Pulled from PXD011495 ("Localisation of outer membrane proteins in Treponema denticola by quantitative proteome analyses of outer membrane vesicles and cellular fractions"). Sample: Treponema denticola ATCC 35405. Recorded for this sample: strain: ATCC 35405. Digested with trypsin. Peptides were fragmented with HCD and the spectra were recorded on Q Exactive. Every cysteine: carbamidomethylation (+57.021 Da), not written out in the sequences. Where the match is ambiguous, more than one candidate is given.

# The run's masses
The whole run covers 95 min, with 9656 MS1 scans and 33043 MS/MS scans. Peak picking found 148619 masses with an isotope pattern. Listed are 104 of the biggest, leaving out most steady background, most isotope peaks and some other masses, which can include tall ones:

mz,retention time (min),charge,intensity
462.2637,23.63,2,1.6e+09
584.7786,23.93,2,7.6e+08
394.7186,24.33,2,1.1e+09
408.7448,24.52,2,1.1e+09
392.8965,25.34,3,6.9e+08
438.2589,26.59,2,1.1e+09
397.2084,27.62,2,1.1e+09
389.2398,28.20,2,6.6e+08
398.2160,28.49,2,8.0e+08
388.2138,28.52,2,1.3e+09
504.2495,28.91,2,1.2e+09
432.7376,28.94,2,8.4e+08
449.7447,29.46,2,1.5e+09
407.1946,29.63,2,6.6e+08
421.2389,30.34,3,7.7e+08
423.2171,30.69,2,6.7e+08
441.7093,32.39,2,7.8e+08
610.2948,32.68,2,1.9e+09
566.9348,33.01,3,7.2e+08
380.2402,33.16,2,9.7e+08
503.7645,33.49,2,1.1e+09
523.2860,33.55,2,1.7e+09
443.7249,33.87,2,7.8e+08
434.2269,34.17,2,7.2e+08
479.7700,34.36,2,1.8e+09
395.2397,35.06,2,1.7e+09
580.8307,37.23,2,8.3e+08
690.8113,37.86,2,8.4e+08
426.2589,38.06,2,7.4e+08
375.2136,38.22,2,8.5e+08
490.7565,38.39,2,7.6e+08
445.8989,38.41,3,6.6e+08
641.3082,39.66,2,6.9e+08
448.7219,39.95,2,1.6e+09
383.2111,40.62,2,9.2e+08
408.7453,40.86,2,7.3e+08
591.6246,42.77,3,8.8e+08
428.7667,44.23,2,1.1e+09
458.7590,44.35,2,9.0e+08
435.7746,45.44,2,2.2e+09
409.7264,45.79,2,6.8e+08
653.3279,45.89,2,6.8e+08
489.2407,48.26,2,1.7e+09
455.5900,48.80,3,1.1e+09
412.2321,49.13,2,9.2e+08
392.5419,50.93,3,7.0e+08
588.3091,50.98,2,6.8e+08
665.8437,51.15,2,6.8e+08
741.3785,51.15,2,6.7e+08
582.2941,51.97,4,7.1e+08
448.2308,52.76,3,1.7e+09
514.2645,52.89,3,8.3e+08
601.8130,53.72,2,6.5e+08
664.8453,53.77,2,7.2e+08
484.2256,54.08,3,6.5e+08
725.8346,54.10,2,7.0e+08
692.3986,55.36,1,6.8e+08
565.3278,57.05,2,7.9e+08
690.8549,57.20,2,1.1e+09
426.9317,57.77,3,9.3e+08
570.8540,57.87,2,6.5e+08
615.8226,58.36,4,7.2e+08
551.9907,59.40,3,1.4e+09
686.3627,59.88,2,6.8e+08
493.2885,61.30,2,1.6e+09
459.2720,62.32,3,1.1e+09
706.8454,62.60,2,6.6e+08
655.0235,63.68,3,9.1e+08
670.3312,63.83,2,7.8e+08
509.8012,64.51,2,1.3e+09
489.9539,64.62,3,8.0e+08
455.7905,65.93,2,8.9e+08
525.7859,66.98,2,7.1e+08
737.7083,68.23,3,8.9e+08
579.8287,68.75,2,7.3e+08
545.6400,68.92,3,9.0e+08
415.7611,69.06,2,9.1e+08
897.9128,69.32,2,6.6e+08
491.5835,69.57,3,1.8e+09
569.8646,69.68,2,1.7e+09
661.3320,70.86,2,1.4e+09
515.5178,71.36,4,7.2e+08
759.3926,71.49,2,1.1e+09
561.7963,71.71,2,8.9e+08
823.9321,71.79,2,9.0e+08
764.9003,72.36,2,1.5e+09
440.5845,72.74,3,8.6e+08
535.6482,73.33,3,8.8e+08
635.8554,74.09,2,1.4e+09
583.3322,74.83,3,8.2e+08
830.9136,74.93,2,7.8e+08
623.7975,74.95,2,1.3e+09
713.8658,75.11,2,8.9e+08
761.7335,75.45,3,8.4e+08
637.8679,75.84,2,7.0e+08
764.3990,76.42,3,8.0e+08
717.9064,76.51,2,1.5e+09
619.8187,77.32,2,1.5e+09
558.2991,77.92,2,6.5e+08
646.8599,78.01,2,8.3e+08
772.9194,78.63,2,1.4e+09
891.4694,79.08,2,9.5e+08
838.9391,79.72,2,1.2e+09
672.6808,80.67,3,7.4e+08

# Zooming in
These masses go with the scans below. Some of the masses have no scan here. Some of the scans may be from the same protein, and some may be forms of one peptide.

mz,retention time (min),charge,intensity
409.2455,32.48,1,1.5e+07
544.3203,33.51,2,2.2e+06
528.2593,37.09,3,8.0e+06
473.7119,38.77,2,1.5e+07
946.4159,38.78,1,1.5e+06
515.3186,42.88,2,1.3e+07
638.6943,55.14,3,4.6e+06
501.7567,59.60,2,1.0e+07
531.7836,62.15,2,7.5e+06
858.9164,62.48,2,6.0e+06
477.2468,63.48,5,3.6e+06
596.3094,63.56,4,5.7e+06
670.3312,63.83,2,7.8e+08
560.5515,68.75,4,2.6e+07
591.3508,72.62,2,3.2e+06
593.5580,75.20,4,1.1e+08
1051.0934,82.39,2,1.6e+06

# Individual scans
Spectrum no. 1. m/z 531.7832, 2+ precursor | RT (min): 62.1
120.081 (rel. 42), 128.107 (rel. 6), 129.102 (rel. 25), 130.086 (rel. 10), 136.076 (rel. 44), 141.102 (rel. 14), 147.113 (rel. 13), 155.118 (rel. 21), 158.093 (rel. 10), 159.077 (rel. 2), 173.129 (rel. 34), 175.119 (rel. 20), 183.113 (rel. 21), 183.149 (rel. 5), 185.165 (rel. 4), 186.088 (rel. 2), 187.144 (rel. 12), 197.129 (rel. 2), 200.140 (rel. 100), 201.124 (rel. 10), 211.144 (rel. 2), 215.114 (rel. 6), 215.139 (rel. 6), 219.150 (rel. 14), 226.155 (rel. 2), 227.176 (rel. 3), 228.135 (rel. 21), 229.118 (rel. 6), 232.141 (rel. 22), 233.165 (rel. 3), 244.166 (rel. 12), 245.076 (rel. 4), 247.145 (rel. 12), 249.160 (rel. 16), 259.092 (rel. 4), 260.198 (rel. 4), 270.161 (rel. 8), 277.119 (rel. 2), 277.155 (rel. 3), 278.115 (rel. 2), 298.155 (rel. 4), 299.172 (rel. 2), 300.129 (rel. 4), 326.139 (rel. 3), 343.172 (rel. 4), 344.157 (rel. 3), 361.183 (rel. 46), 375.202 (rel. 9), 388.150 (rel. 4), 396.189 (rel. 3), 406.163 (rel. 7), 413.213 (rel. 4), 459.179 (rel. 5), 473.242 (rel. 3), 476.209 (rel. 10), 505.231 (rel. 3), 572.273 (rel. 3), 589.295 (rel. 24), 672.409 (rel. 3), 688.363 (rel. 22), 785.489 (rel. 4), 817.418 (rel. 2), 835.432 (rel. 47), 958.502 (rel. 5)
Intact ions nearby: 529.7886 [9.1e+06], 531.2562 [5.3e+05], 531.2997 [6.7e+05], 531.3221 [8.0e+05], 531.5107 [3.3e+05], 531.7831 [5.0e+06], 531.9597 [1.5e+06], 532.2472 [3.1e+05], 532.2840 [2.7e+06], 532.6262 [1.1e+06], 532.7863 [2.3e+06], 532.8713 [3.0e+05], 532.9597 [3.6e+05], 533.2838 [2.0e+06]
Annotated peaks: 175.119 [y1 +R] | 232.141 [y2 +G] | 361.183 [y3 +E] | 476.209 [y4 +D] | 589.295 [y5 +I] | 688.363 [y6 +V] | 835.432 [y7 +F] | 228.135 [b2 +NI] | 375.202 [b3 +F] | 158.093 [y1-NH3] | 215.114 [y2-NH3] | 343.172 [y3-H2O] | 344.157 [y3-NH3] | 459.179 [y4-NH3] | 572.273 [y5-NH3] | 817.418 [y7-H2O] | 200.140 [a2] | 201.124 [int(ID-CO)] | 219.150 [int(FV-CO)] | 229.118 [int(ID)] | 245.076 [int(DE)] | 247.145 [int(FV)] | 120.081 [immonium F]
ID: NIFVIDEGR
Probability correct: 99%
Source protein: ABC transporter, ATP-binding protein, putative (TDE_2378, Q73K44)

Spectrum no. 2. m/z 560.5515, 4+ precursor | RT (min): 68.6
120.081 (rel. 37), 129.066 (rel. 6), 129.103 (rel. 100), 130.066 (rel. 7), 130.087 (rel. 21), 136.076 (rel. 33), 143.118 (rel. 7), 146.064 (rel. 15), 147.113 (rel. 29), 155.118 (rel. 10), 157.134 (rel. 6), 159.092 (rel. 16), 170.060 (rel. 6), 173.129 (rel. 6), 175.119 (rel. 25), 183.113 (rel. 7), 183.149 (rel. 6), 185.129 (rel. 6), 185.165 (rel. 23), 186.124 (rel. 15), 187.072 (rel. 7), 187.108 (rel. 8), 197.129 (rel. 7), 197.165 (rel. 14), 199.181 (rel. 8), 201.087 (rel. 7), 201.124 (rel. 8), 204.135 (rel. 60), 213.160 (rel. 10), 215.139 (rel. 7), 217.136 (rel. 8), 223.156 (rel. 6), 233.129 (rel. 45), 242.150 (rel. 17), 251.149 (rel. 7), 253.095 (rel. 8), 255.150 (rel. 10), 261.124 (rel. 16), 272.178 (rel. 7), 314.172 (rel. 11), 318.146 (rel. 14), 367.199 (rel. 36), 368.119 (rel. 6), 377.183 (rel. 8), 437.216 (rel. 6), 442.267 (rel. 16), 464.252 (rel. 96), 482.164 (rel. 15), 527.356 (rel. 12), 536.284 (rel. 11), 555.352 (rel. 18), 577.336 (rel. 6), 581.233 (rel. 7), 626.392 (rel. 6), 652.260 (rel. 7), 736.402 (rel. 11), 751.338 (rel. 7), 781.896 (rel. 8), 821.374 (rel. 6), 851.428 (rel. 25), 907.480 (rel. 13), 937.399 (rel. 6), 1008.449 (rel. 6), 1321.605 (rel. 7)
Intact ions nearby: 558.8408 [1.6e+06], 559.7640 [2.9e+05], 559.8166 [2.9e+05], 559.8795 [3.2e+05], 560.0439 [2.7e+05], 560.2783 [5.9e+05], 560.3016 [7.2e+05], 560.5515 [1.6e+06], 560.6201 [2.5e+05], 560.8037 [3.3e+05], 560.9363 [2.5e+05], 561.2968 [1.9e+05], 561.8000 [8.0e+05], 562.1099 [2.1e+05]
Annotated peaks: none
ID: unknown

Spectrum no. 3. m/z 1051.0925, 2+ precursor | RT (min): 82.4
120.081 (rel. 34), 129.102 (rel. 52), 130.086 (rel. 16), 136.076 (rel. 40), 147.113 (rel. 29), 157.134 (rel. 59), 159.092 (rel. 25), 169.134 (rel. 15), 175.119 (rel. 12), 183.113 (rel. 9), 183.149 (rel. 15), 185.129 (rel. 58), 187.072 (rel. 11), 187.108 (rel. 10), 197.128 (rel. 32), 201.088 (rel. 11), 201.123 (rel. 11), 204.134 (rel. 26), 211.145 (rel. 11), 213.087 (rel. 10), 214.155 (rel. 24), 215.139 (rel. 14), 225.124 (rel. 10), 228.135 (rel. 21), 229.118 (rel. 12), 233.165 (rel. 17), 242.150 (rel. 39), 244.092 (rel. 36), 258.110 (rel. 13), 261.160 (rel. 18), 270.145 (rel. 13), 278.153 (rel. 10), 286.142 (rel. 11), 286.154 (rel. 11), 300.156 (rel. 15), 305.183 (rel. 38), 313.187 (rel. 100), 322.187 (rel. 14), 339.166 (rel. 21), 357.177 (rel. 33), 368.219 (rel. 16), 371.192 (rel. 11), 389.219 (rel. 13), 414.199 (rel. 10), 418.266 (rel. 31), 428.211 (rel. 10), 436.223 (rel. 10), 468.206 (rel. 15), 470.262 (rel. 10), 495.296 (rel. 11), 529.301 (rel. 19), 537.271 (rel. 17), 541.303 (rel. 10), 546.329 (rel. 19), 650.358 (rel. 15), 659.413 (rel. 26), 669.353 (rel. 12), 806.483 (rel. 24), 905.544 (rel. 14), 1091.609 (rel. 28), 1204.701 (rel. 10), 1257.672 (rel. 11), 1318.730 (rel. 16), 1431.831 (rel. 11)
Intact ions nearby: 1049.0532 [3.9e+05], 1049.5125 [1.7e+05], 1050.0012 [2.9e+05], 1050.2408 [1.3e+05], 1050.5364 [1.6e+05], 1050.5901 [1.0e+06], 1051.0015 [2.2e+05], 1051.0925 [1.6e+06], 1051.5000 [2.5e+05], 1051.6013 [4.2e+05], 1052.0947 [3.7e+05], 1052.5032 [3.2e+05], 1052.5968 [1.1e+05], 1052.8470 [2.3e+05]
Annotated peaks: 147.113 [y1 +K] | 204.134 [y2 +G] | 305.183 [y3 +T] | 418.266 [y4 +L] | 546.329 [y5 +Q] | 659.413 [y6 +L] | 806.483 [y7 +F] | 905.544 [y8 +V] | 1091.609 [y10 +GE] | 1204.701 [y11 +L] | 1318.730 [y12 +N] | 1431.831 [y13 +L] | 185.129 [b2 +AI] | 313.187 [b3 +Q] | 669.353 [b6 +INE] | 129.102 [y1-H2O] | 130.086 [y1-NH3] | 187.108 [y2-NH3] | 529.301 [y5-NH3] | 157.134 [a2] | 187.072 [int(GE)] | 197.128 [int(LT-H2O)] | 201.123 [int(EV-CO)] | 214.155 [int(IQ-CO)] | 215.139 [int(LT)] | 228.135 [int(IN)] | 229.118 [int(EV)] | 233.165 [int(FL-CO)] | 242.150 [int(IQ)] | 244.092 [int(NE)] | 261.160 [int(FL)] | 286.142 [int(GEV)] | 300.156 [int(LGE)] | 339.166 [int(INE-H2O)] | 357.177 [int(INE)] | 389.219 [int(FLQ)] | 414.199 [int(NLGE)] | 470.262 [int(INEL)] | 120.081 [immonium F]
ID: AIQINELNLGEVFLQLTGK with an M+1 precursor
Probability correct: 99%
Source protein: ABC transporter, ATP-binding protein, putative (TDE_2378, Q73K44)

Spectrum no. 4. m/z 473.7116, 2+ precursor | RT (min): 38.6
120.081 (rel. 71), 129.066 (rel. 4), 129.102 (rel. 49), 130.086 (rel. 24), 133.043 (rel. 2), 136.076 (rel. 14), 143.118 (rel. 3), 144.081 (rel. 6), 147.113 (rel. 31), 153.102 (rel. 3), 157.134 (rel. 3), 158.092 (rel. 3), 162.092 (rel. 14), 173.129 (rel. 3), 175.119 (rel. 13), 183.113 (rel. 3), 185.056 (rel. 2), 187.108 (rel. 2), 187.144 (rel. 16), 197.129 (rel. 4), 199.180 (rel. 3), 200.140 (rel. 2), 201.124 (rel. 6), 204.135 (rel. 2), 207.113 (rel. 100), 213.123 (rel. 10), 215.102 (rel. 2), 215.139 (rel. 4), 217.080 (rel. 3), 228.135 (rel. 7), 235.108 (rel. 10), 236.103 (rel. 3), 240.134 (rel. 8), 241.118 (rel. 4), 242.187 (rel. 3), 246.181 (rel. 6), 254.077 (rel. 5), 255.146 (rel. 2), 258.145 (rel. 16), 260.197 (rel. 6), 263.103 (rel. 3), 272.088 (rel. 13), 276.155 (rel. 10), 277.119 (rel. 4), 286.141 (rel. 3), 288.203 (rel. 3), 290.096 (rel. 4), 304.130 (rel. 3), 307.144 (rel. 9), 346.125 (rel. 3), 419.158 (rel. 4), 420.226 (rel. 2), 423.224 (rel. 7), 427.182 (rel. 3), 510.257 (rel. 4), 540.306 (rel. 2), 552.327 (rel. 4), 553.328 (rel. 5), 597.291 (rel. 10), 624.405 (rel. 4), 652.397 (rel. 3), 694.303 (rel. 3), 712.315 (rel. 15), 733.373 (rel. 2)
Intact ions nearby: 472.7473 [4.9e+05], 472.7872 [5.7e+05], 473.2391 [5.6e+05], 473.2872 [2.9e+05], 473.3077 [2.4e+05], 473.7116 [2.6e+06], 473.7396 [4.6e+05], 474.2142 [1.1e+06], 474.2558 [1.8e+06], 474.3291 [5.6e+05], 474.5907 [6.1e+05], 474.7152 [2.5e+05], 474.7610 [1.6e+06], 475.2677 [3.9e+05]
Annotated peaks: 147.113 [y1 +K] | 276.155 [y2 +E] | 423.224 [y3 +F] | 510.257 [y4 +S] | 597.291 [y5 +S] | 712.315 [y6 +D] | 235.108 [b2 +SF] | 129.102 [y1-H2O] | 130.086 [y1-NH3] | 258.145 [y2-H2O] | 694.303 [y6-H2O] | 419.158 [b4-H2O] | 207.113 [a2] | 263.103 [int(FD)] | 277.119 [int(FE)] | 120.081 [immonium F]
ID: SFDSSFEK
Probability correct: 99%
Source protein: DUF306 domain-containing protein (TDE_0649, Q73PZ5)

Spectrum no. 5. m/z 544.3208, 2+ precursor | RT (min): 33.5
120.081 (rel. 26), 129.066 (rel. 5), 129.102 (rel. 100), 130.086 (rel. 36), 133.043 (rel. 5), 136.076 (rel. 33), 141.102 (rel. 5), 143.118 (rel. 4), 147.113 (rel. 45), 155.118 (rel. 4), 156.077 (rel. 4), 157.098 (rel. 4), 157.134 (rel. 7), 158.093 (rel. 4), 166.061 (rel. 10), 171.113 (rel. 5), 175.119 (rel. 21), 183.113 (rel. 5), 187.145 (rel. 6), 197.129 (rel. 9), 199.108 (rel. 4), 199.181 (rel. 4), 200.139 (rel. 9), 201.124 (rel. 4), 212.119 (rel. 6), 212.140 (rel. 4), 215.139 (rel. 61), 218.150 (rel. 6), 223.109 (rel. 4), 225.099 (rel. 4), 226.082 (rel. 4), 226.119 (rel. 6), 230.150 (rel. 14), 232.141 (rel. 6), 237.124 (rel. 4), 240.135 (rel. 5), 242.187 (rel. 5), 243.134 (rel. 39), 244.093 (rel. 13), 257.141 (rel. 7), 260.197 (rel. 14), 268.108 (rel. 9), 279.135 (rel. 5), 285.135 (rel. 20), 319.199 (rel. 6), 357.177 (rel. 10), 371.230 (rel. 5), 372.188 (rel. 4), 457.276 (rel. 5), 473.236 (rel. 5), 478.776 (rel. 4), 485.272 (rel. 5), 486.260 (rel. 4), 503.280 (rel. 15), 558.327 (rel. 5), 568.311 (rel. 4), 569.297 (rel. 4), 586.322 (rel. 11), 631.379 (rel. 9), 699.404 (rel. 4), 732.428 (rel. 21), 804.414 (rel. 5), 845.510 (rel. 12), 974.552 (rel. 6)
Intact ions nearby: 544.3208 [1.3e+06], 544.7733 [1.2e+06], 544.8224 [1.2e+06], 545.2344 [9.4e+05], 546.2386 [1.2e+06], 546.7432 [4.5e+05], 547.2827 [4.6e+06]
Annotated peaks: 147.113 [y1 +K] | 260.197 [y2 +I] | 503.280 [y4 +NE] | 631.379 [y5 +K] | 732.428 [y6 +T] | 845.510 [y7 +I] | 974.552 [y8 +E] | 243.134 [b2 +IE] | 699.404 [b6] | 129.102 [y1-H2O] | 130.086 [y1-NH3] | 242.187 [y2-H2O] | 371.230 [y3-H2O] | 485.272 [y4-H2O] | 486.260 [y4-NH3] | 478.776 [y8-H2O^2] | 215.139 [a2] | 357.177 [int(NEI)] | 372.188 [int(KNE)] | 457.276 [int(ITKN)] | 473.236 [int(TKNE)]
ID: IEITKNEIK
Probability correct: 99%
Source protein: DUF306 domain-containing protein (TDE_0649, Q73PZ5)

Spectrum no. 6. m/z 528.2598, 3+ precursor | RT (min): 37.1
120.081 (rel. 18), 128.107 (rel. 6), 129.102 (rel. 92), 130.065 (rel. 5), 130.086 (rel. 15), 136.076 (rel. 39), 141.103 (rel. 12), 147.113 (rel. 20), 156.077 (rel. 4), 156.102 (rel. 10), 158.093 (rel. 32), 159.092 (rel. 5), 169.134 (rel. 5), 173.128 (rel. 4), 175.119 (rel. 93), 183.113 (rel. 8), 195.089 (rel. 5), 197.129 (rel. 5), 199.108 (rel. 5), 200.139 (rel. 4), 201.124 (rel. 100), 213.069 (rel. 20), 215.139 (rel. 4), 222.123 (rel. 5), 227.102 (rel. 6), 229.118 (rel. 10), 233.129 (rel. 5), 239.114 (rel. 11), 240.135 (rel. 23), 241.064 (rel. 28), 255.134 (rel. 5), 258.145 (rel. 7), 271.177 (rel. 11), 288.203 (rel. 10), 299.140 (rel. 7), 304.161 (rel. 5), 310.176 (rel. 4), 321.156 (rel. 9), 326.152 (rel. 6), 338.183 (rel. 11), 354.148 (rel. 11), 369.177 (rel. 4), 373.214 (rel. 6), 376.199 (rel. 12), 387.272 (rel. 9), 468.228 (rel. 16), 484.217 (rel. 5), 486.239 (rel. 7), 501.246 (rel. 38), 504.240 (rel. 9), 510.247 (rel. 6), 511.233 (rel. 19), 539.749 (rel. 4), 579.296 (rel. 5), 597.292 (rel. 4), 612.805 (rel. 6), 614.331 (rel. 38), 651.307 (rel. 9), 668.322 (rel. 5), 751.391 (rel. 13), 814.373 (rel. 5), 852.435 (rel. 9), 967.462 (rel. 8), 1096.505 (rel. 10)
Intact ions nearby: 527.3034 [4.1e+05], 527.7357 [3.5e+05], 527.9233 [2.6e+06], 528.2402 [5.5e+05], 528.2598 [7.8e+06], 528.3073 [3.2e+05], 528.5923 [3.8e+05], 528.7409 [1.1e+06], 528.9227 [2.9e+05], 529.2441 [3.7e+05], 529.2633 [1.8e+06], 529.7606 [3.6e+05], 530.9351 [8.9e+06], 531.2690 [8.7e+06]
Annotated peaks: 175.119 [y1 +R] | 338.183 [y2 +Y] | 501.246 [y3 +Y] | 614.331 [y4 +I] | 751.391 [y5 +H] | 376.199 [y5^2] | 852.435 [y6 +T] | 967.462 [y7 +D] | 1096.505 [y8 +E] | 612.805 [y9^2 +K] | 229.118 [b2 +DI] | 158.093 [y1-NH3] | 321.156 [y2-NH3] | 484.217 [y3-NH3] | 539.749 [y8-H2O^2] | 668.322 [y10-H2O^2] | 597.292 [b5-H2O] | 201.124 [a2] | 239.114 [int(TH)] | 240.135 [int(EK-H2O)] | 258.145 [int(EK)] | 136.076 [immonium Y]
ID: DIEKEDTHIYYR with an M+1 precursor
Probability correct: 99%
Source protein: Uncharacterized protein (TDE_1470, Q73MN8)

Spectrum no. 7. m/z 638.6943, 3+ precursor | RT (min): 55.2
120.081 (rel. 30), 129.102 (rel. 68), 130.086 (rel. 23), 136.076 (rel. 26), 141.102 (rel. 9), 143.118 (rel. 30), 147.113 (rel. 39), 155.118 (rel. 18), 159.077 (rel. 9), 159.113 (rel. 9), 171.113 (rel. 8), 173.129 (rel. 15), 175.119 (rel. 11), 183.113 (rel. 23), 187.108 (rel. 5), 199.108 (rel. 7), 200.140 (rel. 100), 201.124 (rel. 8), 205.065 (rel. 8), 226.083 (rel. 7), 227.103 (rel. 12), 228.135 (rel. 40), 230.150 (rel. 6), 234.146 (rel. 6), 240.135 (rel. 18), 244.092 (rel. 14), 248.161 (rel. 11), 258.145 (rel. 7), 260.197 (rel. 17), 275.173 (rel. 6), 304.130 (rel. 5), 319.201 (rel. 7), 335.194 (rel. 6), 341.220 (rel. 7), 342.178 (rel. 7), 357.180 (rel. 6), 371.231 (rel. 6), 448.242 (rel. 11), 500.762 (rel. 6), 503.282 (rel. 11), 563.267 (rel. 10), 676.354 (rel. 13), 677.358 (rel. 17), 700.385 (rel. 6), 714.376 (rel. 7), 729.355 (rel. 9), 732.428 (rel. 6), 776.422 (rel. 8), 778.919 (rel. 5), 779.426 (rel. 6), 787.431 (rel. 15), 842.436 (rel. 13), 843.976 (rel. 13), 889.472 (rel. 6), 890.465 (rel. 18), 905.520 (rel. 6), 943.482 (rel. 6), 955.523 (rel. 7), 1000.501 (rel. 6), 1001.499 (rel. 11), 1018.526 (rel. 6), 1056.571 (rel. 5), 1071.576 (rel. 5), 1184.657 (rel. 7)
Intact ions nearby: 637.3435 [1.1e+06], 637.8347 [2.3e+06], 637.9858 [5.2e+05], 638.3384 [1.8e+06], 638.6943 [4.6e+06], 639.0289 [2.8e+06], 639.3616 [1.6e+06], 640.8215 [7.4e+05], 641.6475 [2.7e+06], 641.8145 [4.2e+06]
Relative to scan 5, the neutral mass is about 826.43 Da heavier. Shared peaks include that scan's y1, y2, y4 and y6.
Annotated peaks: 147.113 [y1 +K] | 260.197 [y2 +I] | 503.282 [y4 +NE] | 732.428 [y6 +TK] | 787.431 [y13^2] | 843.976 [y14^2 +I] | 228.135 [b2 +NL] | 341.220 [b3 +I] | 129.102 [y1-H2O] | 130.086 [y1-NH3] | 371.231 [y3-H2O] | 778.919 [y13-NH3^2] | 200.140 [a2] | 357.180 [int(NEI)] | 779.426 [y13-NH3^2+i]
ID: NLINTDRIEITKNEIK
Probability correct: 90%
Source protein: DUF306 domain-containing protein (TDE_0649, Q73PZ5)
Probably co-isolated: ASVQNVLDEATK, 2+, precursor 637.83. Ions: 159.077 [b2] | 248.161 [y2] | 258.145 [b3] | 448.242 [y4] | 563.267 [y5] | 676.354 [y6]

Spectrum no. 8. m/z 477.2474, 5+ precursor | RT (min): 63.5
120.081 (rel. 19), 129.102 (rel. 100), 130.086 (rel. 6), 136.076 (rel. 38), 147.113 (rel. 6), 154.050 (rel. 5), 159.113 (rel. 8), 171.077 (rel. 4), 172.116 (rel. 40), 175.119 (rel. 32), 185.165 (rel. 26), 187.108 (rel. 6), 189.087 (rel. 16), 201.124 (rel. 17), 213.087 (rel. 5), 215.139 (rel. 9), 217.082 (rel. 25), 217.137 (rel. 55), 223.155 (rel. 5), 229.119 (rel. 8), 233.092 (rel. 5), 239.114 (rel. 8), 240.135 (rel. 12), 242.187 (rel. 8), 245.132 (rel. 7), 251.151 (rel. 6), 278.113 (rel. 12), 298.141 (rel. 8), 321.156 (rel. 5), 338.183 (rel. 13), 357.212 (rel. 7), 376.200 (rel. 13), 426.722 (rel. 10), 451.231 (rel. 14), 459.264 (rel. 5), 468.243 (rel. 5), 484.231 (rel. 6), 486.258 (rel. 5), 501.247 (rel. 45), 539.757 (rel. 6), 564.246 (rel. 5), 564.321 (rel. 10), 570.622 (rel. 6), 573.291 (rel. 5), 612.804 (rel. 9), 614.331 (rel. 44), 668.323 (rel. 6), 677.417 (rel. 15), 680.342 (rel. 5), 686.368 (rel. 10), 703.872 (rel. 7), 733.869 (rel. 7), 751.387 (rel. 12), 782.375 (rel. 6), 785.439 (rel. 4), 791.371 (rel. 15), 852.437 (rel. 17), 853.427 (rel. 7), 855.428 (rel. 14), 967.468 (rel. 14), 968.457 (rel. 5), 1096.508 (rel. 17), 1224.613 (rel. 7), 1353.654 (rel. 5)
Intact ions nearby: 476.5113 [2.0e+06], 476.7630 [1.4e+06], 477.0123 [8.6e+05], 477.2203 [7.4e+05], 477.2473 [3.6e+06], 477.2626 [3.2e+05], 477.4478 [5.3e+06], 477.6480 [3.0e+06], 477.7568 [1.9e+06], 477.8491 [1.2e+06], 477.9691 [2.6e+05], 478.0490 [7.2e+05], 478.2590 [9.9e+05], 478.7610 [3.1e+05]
Annotated peaks: 175.119 [y1 +R] | 338.183 [y2 +Y] | 501.247 [y3 +Y] | 614.331 [y4 +I] | 751.387 [y5 +H] | 376.200 [y5^2] | 852.437 [y6 +T] | 426.722 [y6^2] | 967.468 [y7 +D] | 484.231 [y7^2] | 1096.508 [y8 +E] | 1224.613 [y9 +K] | 612.804 [y9^2] | 1353.654 [y10 +E] | 733.869 [y11^2 +I] | 855.428 [y13^2 +KD] | 570.622 [y13^3] | 680.342 [y16^3 +SEI] | 245.132 [b2 +MI] | 321.156 [y2-NH3] | 539.757 [y8-H2O^2] | 668.323 [y10-H2O^2] | 782.375 [y12-H2O^2] | 217.137 [a2] | 159.113 [int(VS-CO)] | 187.108 [int(VS)] | 189.087 [int(SE-CO)] | 201.124 [int(DI-CO)] | 217.082 [int(SE)] | 223.155 [int(HI-CO)] | 229.119 [int(DI)] | 239.114 [int(TH)] | 242.187 [int(IK)] | 251.151 [int(HI)] | 357.212 [int(IKD)] | 486.258 [int(EIKD)] | 136.076 [immonium Y]
ID: MIVSEIKDIEKEDTHIYYR
Probability correct: 99%
Source protein: Uncharacterized protein (TDE_1470, Q73MN8)

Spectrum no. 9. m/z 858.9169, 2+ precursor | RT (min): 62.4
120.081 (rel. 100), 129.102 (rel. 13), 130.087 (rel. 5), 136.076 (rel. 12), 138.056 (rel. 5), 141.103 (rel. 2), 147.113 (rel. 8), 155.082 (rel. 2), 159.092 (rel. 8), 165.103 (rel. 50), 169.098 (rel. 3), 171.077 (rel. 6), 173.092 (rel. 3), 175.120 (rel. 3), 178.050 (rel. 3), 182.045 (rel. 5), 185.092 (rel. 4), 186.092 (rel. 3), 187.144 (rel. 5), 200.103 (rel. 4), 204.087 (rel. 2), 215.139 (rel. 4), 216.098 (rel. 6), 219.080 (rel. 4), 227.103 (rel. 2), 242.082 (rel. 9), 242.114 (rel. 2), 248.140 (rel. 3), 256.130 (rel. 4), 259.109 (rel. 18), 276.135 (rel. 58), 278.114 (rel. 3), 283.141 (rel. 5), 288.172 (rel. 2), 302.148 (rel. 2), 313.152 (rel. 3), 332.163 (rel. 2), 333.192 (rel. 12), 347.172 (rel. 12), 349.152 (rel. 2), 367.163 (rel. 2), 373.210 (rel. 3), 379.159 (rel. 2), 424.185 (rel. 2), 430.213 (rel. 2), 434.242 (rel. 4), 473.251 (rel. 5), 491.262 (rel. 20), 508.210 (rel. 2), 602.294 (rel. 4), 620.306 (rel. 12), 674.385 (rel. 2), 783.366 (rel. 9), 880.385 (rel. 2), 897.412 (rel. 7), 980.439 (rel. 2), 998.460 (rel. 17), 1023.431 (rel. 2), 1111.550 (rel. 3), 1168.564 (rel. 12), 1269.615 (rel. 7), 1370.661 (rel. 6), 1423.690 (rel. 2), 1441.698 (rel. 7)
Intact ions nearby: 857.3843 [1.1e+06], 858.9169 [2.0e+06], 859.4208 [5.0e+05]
Annotated peaks: 147.113 [y1 +K] | 333.192 [y2 +W] | 434.242 [y3 +T] | 491.262 [y4 +G] | 620.306 [y5 +E] | 783.366 [y6 +Y] | 897.412 [y7 +N] | 998.460 [y8 +T] | 1111.550 [y9 +I] | 1168.564 [y10 +G] | 1269.615 [y11 +T] | 1370.661 [y12 +T] | 1441.698 [y13 +A] | 276.135 [b2 +FQ] | 347.172 [b3 +A] | 129.102 [y1-H2O] | 130.087 [y1-NH3] | 473.251 [y4-H2O] | 602.294 [y5-H2O] | 880.385 [y7-NH3] | 1423.690 [y13-H2O] | 259.109 [b2-NH3] | 430.213 [b4-H2O] | 248.140 [a2] | 155.082 [int(AT-H2O)] | 173.092 [int(AT)] | 187.144 [int(IT-CO)] | 200.103 [int(QA)] | 215.139 [int(IT)] | 216.098 [int(TN)] | 278.114 [int(NY)] | 373.210 [int(TTGI)] | 379.159 [int(TNY)] | 120.081 [immonium F] | 136.076 [immonium Y] | 159.092 [immonium W]
ID: FQATTGITNYEGTWK
Probability correct: 99%
Source protein: DUF306 domain-containing protein (TDE_0649, Q73PZ5)

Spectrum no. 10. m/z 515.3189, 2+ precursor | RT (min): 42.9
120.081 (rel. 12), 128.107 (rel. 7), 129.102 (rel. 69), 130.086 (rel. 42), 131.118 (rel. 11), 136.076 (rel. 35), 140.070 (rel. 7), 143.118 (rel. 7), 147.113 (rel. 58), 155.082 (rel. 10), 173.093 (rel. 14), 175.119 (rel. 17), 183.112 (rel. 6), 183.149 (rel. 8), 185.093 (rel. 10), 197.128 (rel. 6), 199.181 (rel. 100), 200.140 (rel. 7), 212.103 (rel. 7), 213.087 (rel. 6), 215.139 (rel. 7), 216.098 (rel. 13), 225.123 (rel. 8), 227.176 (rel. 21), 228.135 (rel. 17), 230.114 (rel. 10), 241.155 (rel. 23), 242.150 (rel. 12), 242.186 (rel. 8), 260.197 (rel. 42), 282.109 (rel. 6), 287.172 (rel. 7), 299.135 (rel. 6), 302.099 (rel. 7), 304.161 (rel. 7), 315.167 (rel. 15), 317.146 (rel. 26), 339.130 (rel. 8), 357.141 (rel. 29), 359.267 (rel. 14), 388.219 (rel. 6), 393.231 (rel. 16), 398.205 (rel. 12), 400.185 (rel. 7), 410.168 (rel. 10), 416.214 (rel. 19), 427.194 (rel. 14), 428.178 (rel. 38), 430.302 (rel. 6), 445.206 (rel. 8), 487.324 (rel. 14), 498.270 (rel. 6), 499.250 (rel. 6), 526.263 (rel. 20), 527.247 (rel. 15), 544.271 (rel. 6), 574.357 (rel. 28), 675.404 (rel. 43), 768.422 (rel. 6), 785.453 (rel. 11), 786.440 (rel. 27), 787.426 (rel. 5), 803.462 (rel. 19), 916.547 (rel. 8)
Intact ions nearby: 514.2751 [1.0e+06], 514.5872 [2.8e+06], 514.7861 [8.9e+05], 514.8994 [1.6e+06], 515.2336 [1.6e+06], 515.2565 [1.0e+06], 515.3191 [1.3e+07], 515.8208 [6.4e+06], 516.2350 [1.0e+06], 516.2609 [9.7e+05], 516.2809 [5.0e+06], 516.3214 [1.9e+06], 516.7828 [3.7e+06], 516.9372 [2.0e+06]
Annotated peaks: 147.113 [y1 +K] | 260.197 [y2 +I] | 359.267 [y3 +V] | 430.302 [y4 +A] | 487.324 [y5 +G] | 574.357 [y6 +S] | 675.404 [y7 +T] | 803.462 [y8 +Q] | 916.547 [y9 +L] | 227.176 [b2 +IL] | 129.102 [y1-H2O] | 130.086 [y1-NH3] | 242.186 [y2-H2O] | 785.453 [y8-H2O] | 786.440 [y8-NH3] | 393.231 [y8-H2O^2] | 199.181 [a2] | 212.103 [int(QT-H2O)] | 216.098 [int(SGA)] | 228.135 [int(GAV)] | 230.114 [int(QT)] | 242.150 [int(LQ)] | 299.135 [int(QTS-H2O)] | 315.167 [int(SGAV)] | 317.146 [int(QTS)]
ID: ILQTSGAVIK
Probability correct: 99%
Source protein: ABC transporter, ATP-binding protein, putative (TDE_2378, Q73K44)

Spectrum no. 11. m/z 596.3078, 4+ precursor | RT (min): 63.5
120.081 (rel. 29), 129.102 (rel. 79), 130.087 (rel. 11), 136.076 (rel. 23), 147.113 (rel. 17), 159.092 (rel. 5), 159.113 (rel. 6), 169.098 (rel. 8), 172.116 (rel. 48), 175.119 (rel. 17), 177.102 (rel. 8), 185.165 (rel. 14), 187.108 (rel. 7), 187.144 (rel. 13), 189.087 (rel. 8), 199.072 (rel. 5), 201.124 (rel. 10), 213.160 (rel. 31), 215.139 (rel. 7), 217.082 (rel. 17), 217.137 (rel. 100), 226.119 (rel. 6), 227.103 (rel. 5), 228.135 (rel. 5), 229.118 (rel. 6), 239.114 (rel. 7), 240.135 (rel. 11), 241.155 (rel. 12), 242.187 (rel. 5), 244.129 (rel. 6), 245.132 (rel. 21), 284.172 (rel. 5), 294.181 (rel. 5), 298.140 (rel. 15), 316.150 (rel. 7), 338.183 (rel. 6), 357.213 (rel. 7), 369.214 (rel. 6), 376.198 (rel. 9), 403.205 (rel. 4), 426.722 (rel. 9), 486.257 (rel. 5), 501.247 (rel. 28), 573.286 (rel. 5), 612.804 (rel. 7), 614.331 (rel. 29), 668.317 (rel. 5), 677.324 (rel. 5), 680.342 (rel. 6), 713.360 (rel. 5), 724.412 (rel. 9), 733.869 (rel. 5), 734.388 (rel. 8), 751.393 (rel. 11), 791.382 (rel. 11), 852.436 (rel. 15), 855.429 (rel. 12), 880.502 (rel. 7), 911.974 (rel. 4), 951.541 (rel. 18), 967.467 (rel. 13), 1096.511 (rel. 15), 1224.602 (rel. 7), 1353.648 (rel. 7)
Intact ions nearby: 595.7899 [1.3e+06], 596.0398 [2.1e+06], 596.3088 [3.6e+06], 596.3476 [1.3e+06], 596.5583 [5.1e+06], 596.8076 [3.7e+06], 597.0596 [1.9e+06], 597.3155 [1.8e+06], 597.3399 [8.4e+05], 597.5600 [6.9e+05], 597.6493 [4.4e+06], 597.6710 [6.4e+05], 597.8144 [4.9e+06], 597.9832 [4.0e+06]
Same neutral mass as scan 8, in a different charge state and at about the same time. The peaks in common include scan 8's y7, y8, y9, y9^2, y10, y11^2, y13^2 and y16^3.
Annotated peaks: 175.119 [y1 +R] | 338.183 [y2 +Y] | 501.247 [y3 +Y] | 614.331 [y4 +I] | 751.393 [y5 +H] | 376.198 [y5^2] | 852.436 [y6 +T] | 426.722 [y6^2] | 967.467 [y7 +D] | 1096.511 [y8 +E] | 1224.602 [y9 +K] | 612.804 [y9^2] | 1353.648 [y10 +E] | 677.324 [y10^2] | 733.869 [y11^2 +I] | 791.382 [y12^2 +D] | 855.429 [y13^2 +K] | 911.974 [y14^2 +I] | 680.342 [y16^3 +SE] | 713.360 [y17^3 +V] | 245.132 [b2 +MI] | 668.317 [y10-H2O^2] | 217.137 [a2] | 159.113 [int(VS-CO)] | 169.098 [int(VS-H2O)] | 185.165 [int(IV-CO)] | 187.108 [int(VS)] | 189.087 [int(SE-CO)] | 199.072 [int(SE-H2O)] | 201.124 [int(DI-CO)] | 213.160 [int(IV)] | 217.082 [int(SE)] | 229.118 [int(DI)] | 239.114 [int(TH)] | 242.187 [int(IK)] | 244.129 [int(KD)] | 298.140 [int(VSE-H2O)] | 316.150 [int(VSE)] | 357.213 [int(IKD)] | 486.257 [int(EIKD)] | 136.076 [immonium Y]
ID: MIVSEIKDIEKEDTHIYYR
Probability correct: 99%
Source protein: Uncharacterized protein (TDE_1470, Q73MN8)

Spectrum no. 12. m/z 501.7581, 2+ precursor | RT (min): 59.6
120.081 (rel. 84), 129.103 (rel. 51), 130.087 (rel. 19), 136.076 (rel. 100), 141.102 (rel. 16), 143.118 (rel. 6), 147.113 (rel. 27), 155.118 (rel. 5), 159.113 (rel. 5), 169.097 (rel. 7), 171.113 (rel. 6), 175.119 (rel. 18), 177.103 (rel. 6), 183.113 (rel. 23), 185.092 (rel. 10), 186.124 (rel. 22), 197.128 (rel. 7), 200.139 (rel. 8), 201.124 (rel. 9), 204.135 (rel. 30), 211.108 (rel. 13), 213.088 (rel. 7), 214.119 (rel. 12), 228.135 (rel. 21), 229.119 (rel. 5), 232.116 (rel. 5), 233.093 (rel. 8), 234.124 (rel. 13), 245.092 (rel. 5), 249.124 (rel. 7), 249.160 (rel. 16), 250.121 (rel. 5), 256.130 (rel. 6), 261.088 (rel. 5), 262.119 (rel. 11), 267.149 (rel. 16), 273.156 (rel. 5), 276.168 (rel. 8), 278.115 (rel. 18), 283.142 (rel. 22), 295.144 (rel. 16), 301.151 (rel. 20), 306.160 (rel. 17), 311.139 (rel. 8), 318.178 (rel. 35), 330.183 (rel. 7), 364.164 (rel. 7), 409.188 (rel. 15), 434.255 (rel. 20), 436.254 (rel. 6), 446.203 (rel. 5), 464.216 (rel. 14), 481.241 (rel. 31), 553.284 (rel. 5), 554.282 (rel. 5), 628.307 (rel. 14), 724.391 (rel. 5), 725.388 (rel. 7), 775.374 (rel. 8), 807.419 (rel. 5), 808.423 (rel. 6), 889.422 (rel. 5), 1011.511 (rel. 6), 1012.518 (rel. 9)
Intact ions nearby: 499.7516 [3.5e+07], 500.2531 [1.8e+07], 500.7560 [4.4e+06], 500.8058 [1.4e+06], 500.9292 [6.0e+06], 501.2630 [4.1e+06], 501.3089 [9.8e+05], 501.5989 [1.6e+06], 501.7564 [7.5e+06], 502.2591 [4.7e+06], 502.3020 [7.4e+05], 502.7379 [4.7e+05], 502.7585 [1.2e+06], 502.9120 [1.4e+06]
Annotated peaks: 147.113 [y1 +K] | 204.135 [y2 +G] | 318.178 [y3 +N] | 481.241 [y4 +Y] | 628.307 [y5 +F] | 775.374 [y6 +F] | 889.422 [y7 +N] | 228.135 [b2 +IN] | 129.103 [y1-H2O] | 130.087 [y1-NH3] | 186.124 [y2-H2O] | 301.151 [y3-NH3] | 464.216 [y4-NH3] | 211.108 [b2-NH3] | 200.139 [a2] | 234.124 [int(NF-CO)] | 250.121 [int(YN-CO)] | 262.119 [int(NF)] | 267.149 [int(FF-CO)] | 278.115 [int(YN)] | 283.142 [int(FY-CO)] | 295.144 [int(FF)] | 311.139 [int(FY)] | 409.188 [int(NFF)] | 120.081 [immonium F] | 136.076 [immonium Y]
ID: INFFYNGK
Probability correct: 99%
Source protein: DUF306 domain-containing protein (TDE_0649, Q73PZ5)

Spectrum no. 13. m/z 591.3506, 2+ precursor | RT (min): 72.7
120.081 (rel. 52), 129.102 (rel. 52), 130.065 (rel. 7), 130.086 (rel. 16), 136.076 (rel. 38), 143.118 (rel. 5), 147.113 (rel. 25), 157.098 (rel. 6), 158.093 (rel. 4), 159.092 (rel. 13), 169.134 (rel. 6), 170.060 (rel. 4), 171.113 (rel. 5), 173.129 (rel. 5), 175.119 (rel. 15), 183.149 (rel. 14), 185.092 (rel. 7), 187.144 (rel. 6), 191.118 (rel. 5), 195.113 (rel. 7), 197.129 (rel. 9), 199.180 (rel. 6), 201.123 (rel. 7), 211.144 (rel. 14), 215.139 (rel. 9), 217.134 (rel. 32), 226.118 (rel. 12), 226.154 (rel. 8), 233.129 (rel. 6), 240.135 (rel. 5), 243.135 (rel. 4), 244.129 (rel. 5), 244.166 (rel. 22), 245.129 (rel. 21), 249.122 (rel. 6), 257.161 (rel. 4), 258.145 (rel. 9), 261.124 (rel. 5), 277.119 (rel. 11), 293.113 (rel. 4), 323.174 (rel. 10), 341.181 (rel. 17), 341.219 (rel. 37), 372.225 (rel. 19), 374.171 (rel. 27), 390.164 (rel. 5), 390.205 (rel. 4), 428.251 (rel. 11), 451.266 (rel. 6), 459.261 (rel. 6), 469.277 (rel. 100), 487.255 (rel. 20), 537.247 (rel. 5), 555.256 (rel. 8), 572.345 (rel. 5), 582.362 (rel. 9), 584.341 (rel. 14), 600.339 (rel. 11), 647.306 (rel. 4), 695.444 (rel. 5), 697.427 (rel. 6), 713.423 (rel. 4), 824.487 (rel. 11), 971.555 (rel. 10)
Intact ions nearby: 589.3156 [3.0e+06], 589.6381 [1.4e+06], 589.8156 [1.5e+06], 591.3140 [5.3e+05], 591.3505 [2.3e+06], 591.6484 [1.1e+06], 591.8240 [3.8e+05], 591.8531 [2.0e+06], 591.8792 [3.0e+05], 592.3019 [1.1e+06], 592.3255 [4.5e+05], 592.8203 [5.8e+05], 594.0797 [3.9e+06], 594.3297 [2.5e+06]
Annotated peaks: 147.113 [y1 +K] | 372.225 [y3 +PQ] | 469.277 [y4 +P] | 582.362 [y5 +L] | 695.444 [y6 +I] | 824.487 [y7 +E] | 971.555 [y8 +F] | 211.144 [b2 +IP] | 487.255 [b4 +FE] | 600.339 [b5 +I] | 713.423 [b6 +L] | 129.102 [y1-H2O] | 130.086 [y1-NH3] | 257.161 [y2-H2O] | 258.145 [y2-NH3] | 451.266 [y4-H2O] | 183.149 [a2] | 459.261 [a4] | 572.345 [a5] | 323.174 [int(PPQ)] | 374.171 [int(PFE)] | 390.205 [int(FEI)] | 120.081 [immonium F]
ID: IPFEILPPQK
Probability correct: 99%
Source protein: DNA-damage-inducible protein J (TDE_0302, Q73QZ1)

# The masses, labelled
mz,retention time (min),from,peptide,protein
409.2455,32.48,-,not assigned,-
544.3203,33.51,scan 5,IEITKNEIK,DUF306 domain-containing protein (Q73PZ5)
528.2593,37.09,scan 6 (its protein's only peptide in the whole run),DIEKEDTHIYYR with an M+1 precursor,Uncharacterized protein (Q73MN8) (rests on one peptide)
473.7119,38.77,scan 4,SFDSSFEK,DUF306 domain-containing protein (Q73PZ5)
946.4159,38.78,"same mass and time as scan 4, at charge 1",SFDSSFEK,DUF306 domain-containing protein (Q73PZ5)
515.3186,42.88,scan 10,ILQTSGAVIK,"ABC transporter, ATP-binding protein, putative (Q73K44)"
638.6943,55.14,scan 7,NLINTDRIEITKNEIK,DUF306 domain-containing protein (Q73PZ5)
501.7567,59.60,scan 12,INFFYNGK,DUF306 domain-containing protein (Q73PZ5)
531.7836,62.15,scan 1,NIFVIDEGR,"ABC transporter, ATP-binding protein, putative (Q73K44)"
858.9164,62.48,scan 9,FQATTGITNYEGTWK,DUF306 domain-containing protein (Q73PZ5)
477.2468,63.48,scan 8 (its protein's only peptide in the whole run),MIVSEIKDIEKEDTHIYYR,Uncharacterized protein (Q73MN8) (rests on one peptide)
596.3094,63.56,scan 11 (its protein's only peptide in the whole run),MIVSEIKDIEKEDTHIYYR,Uncharacterized protein (Q73MN8) (rests on one peptide)
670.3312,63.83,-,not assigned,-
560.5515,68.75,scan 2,not assigned,-
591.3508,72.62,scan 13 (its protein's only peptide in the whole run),IPFEILPPQK,DNA-damage-inducible protein J (Q73QZ1) (rests on one peptide)
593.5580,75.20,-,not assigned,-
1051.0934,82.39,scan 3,AIQINELNLGEVFLQLTGK with an M+1 precursor,"ABC transporter, ATP-binding protein, putative (Q73K44)"

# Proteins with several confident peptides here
- Scans 1, 3 and 10: 3 peptides of ABC transporter, ATP-binding protein, putative (TDE_2378, Q73K44). These scans cover residues 204-212 and 280-308 of its 312 residues.
- Scans 4, 5, 7, 9 and 12: 5 peptides of DUF306 domain-containing protein (TDE_0649, Q73PZ5). These scans cover residues 23-45 and 71-94 of its 109 residues.
- Scans 6, 8 and 11: 2 peptides of Uncharacterized protein (TDE_1470, Q73MN8). These scans cover residues 1-19 of its 86 residues.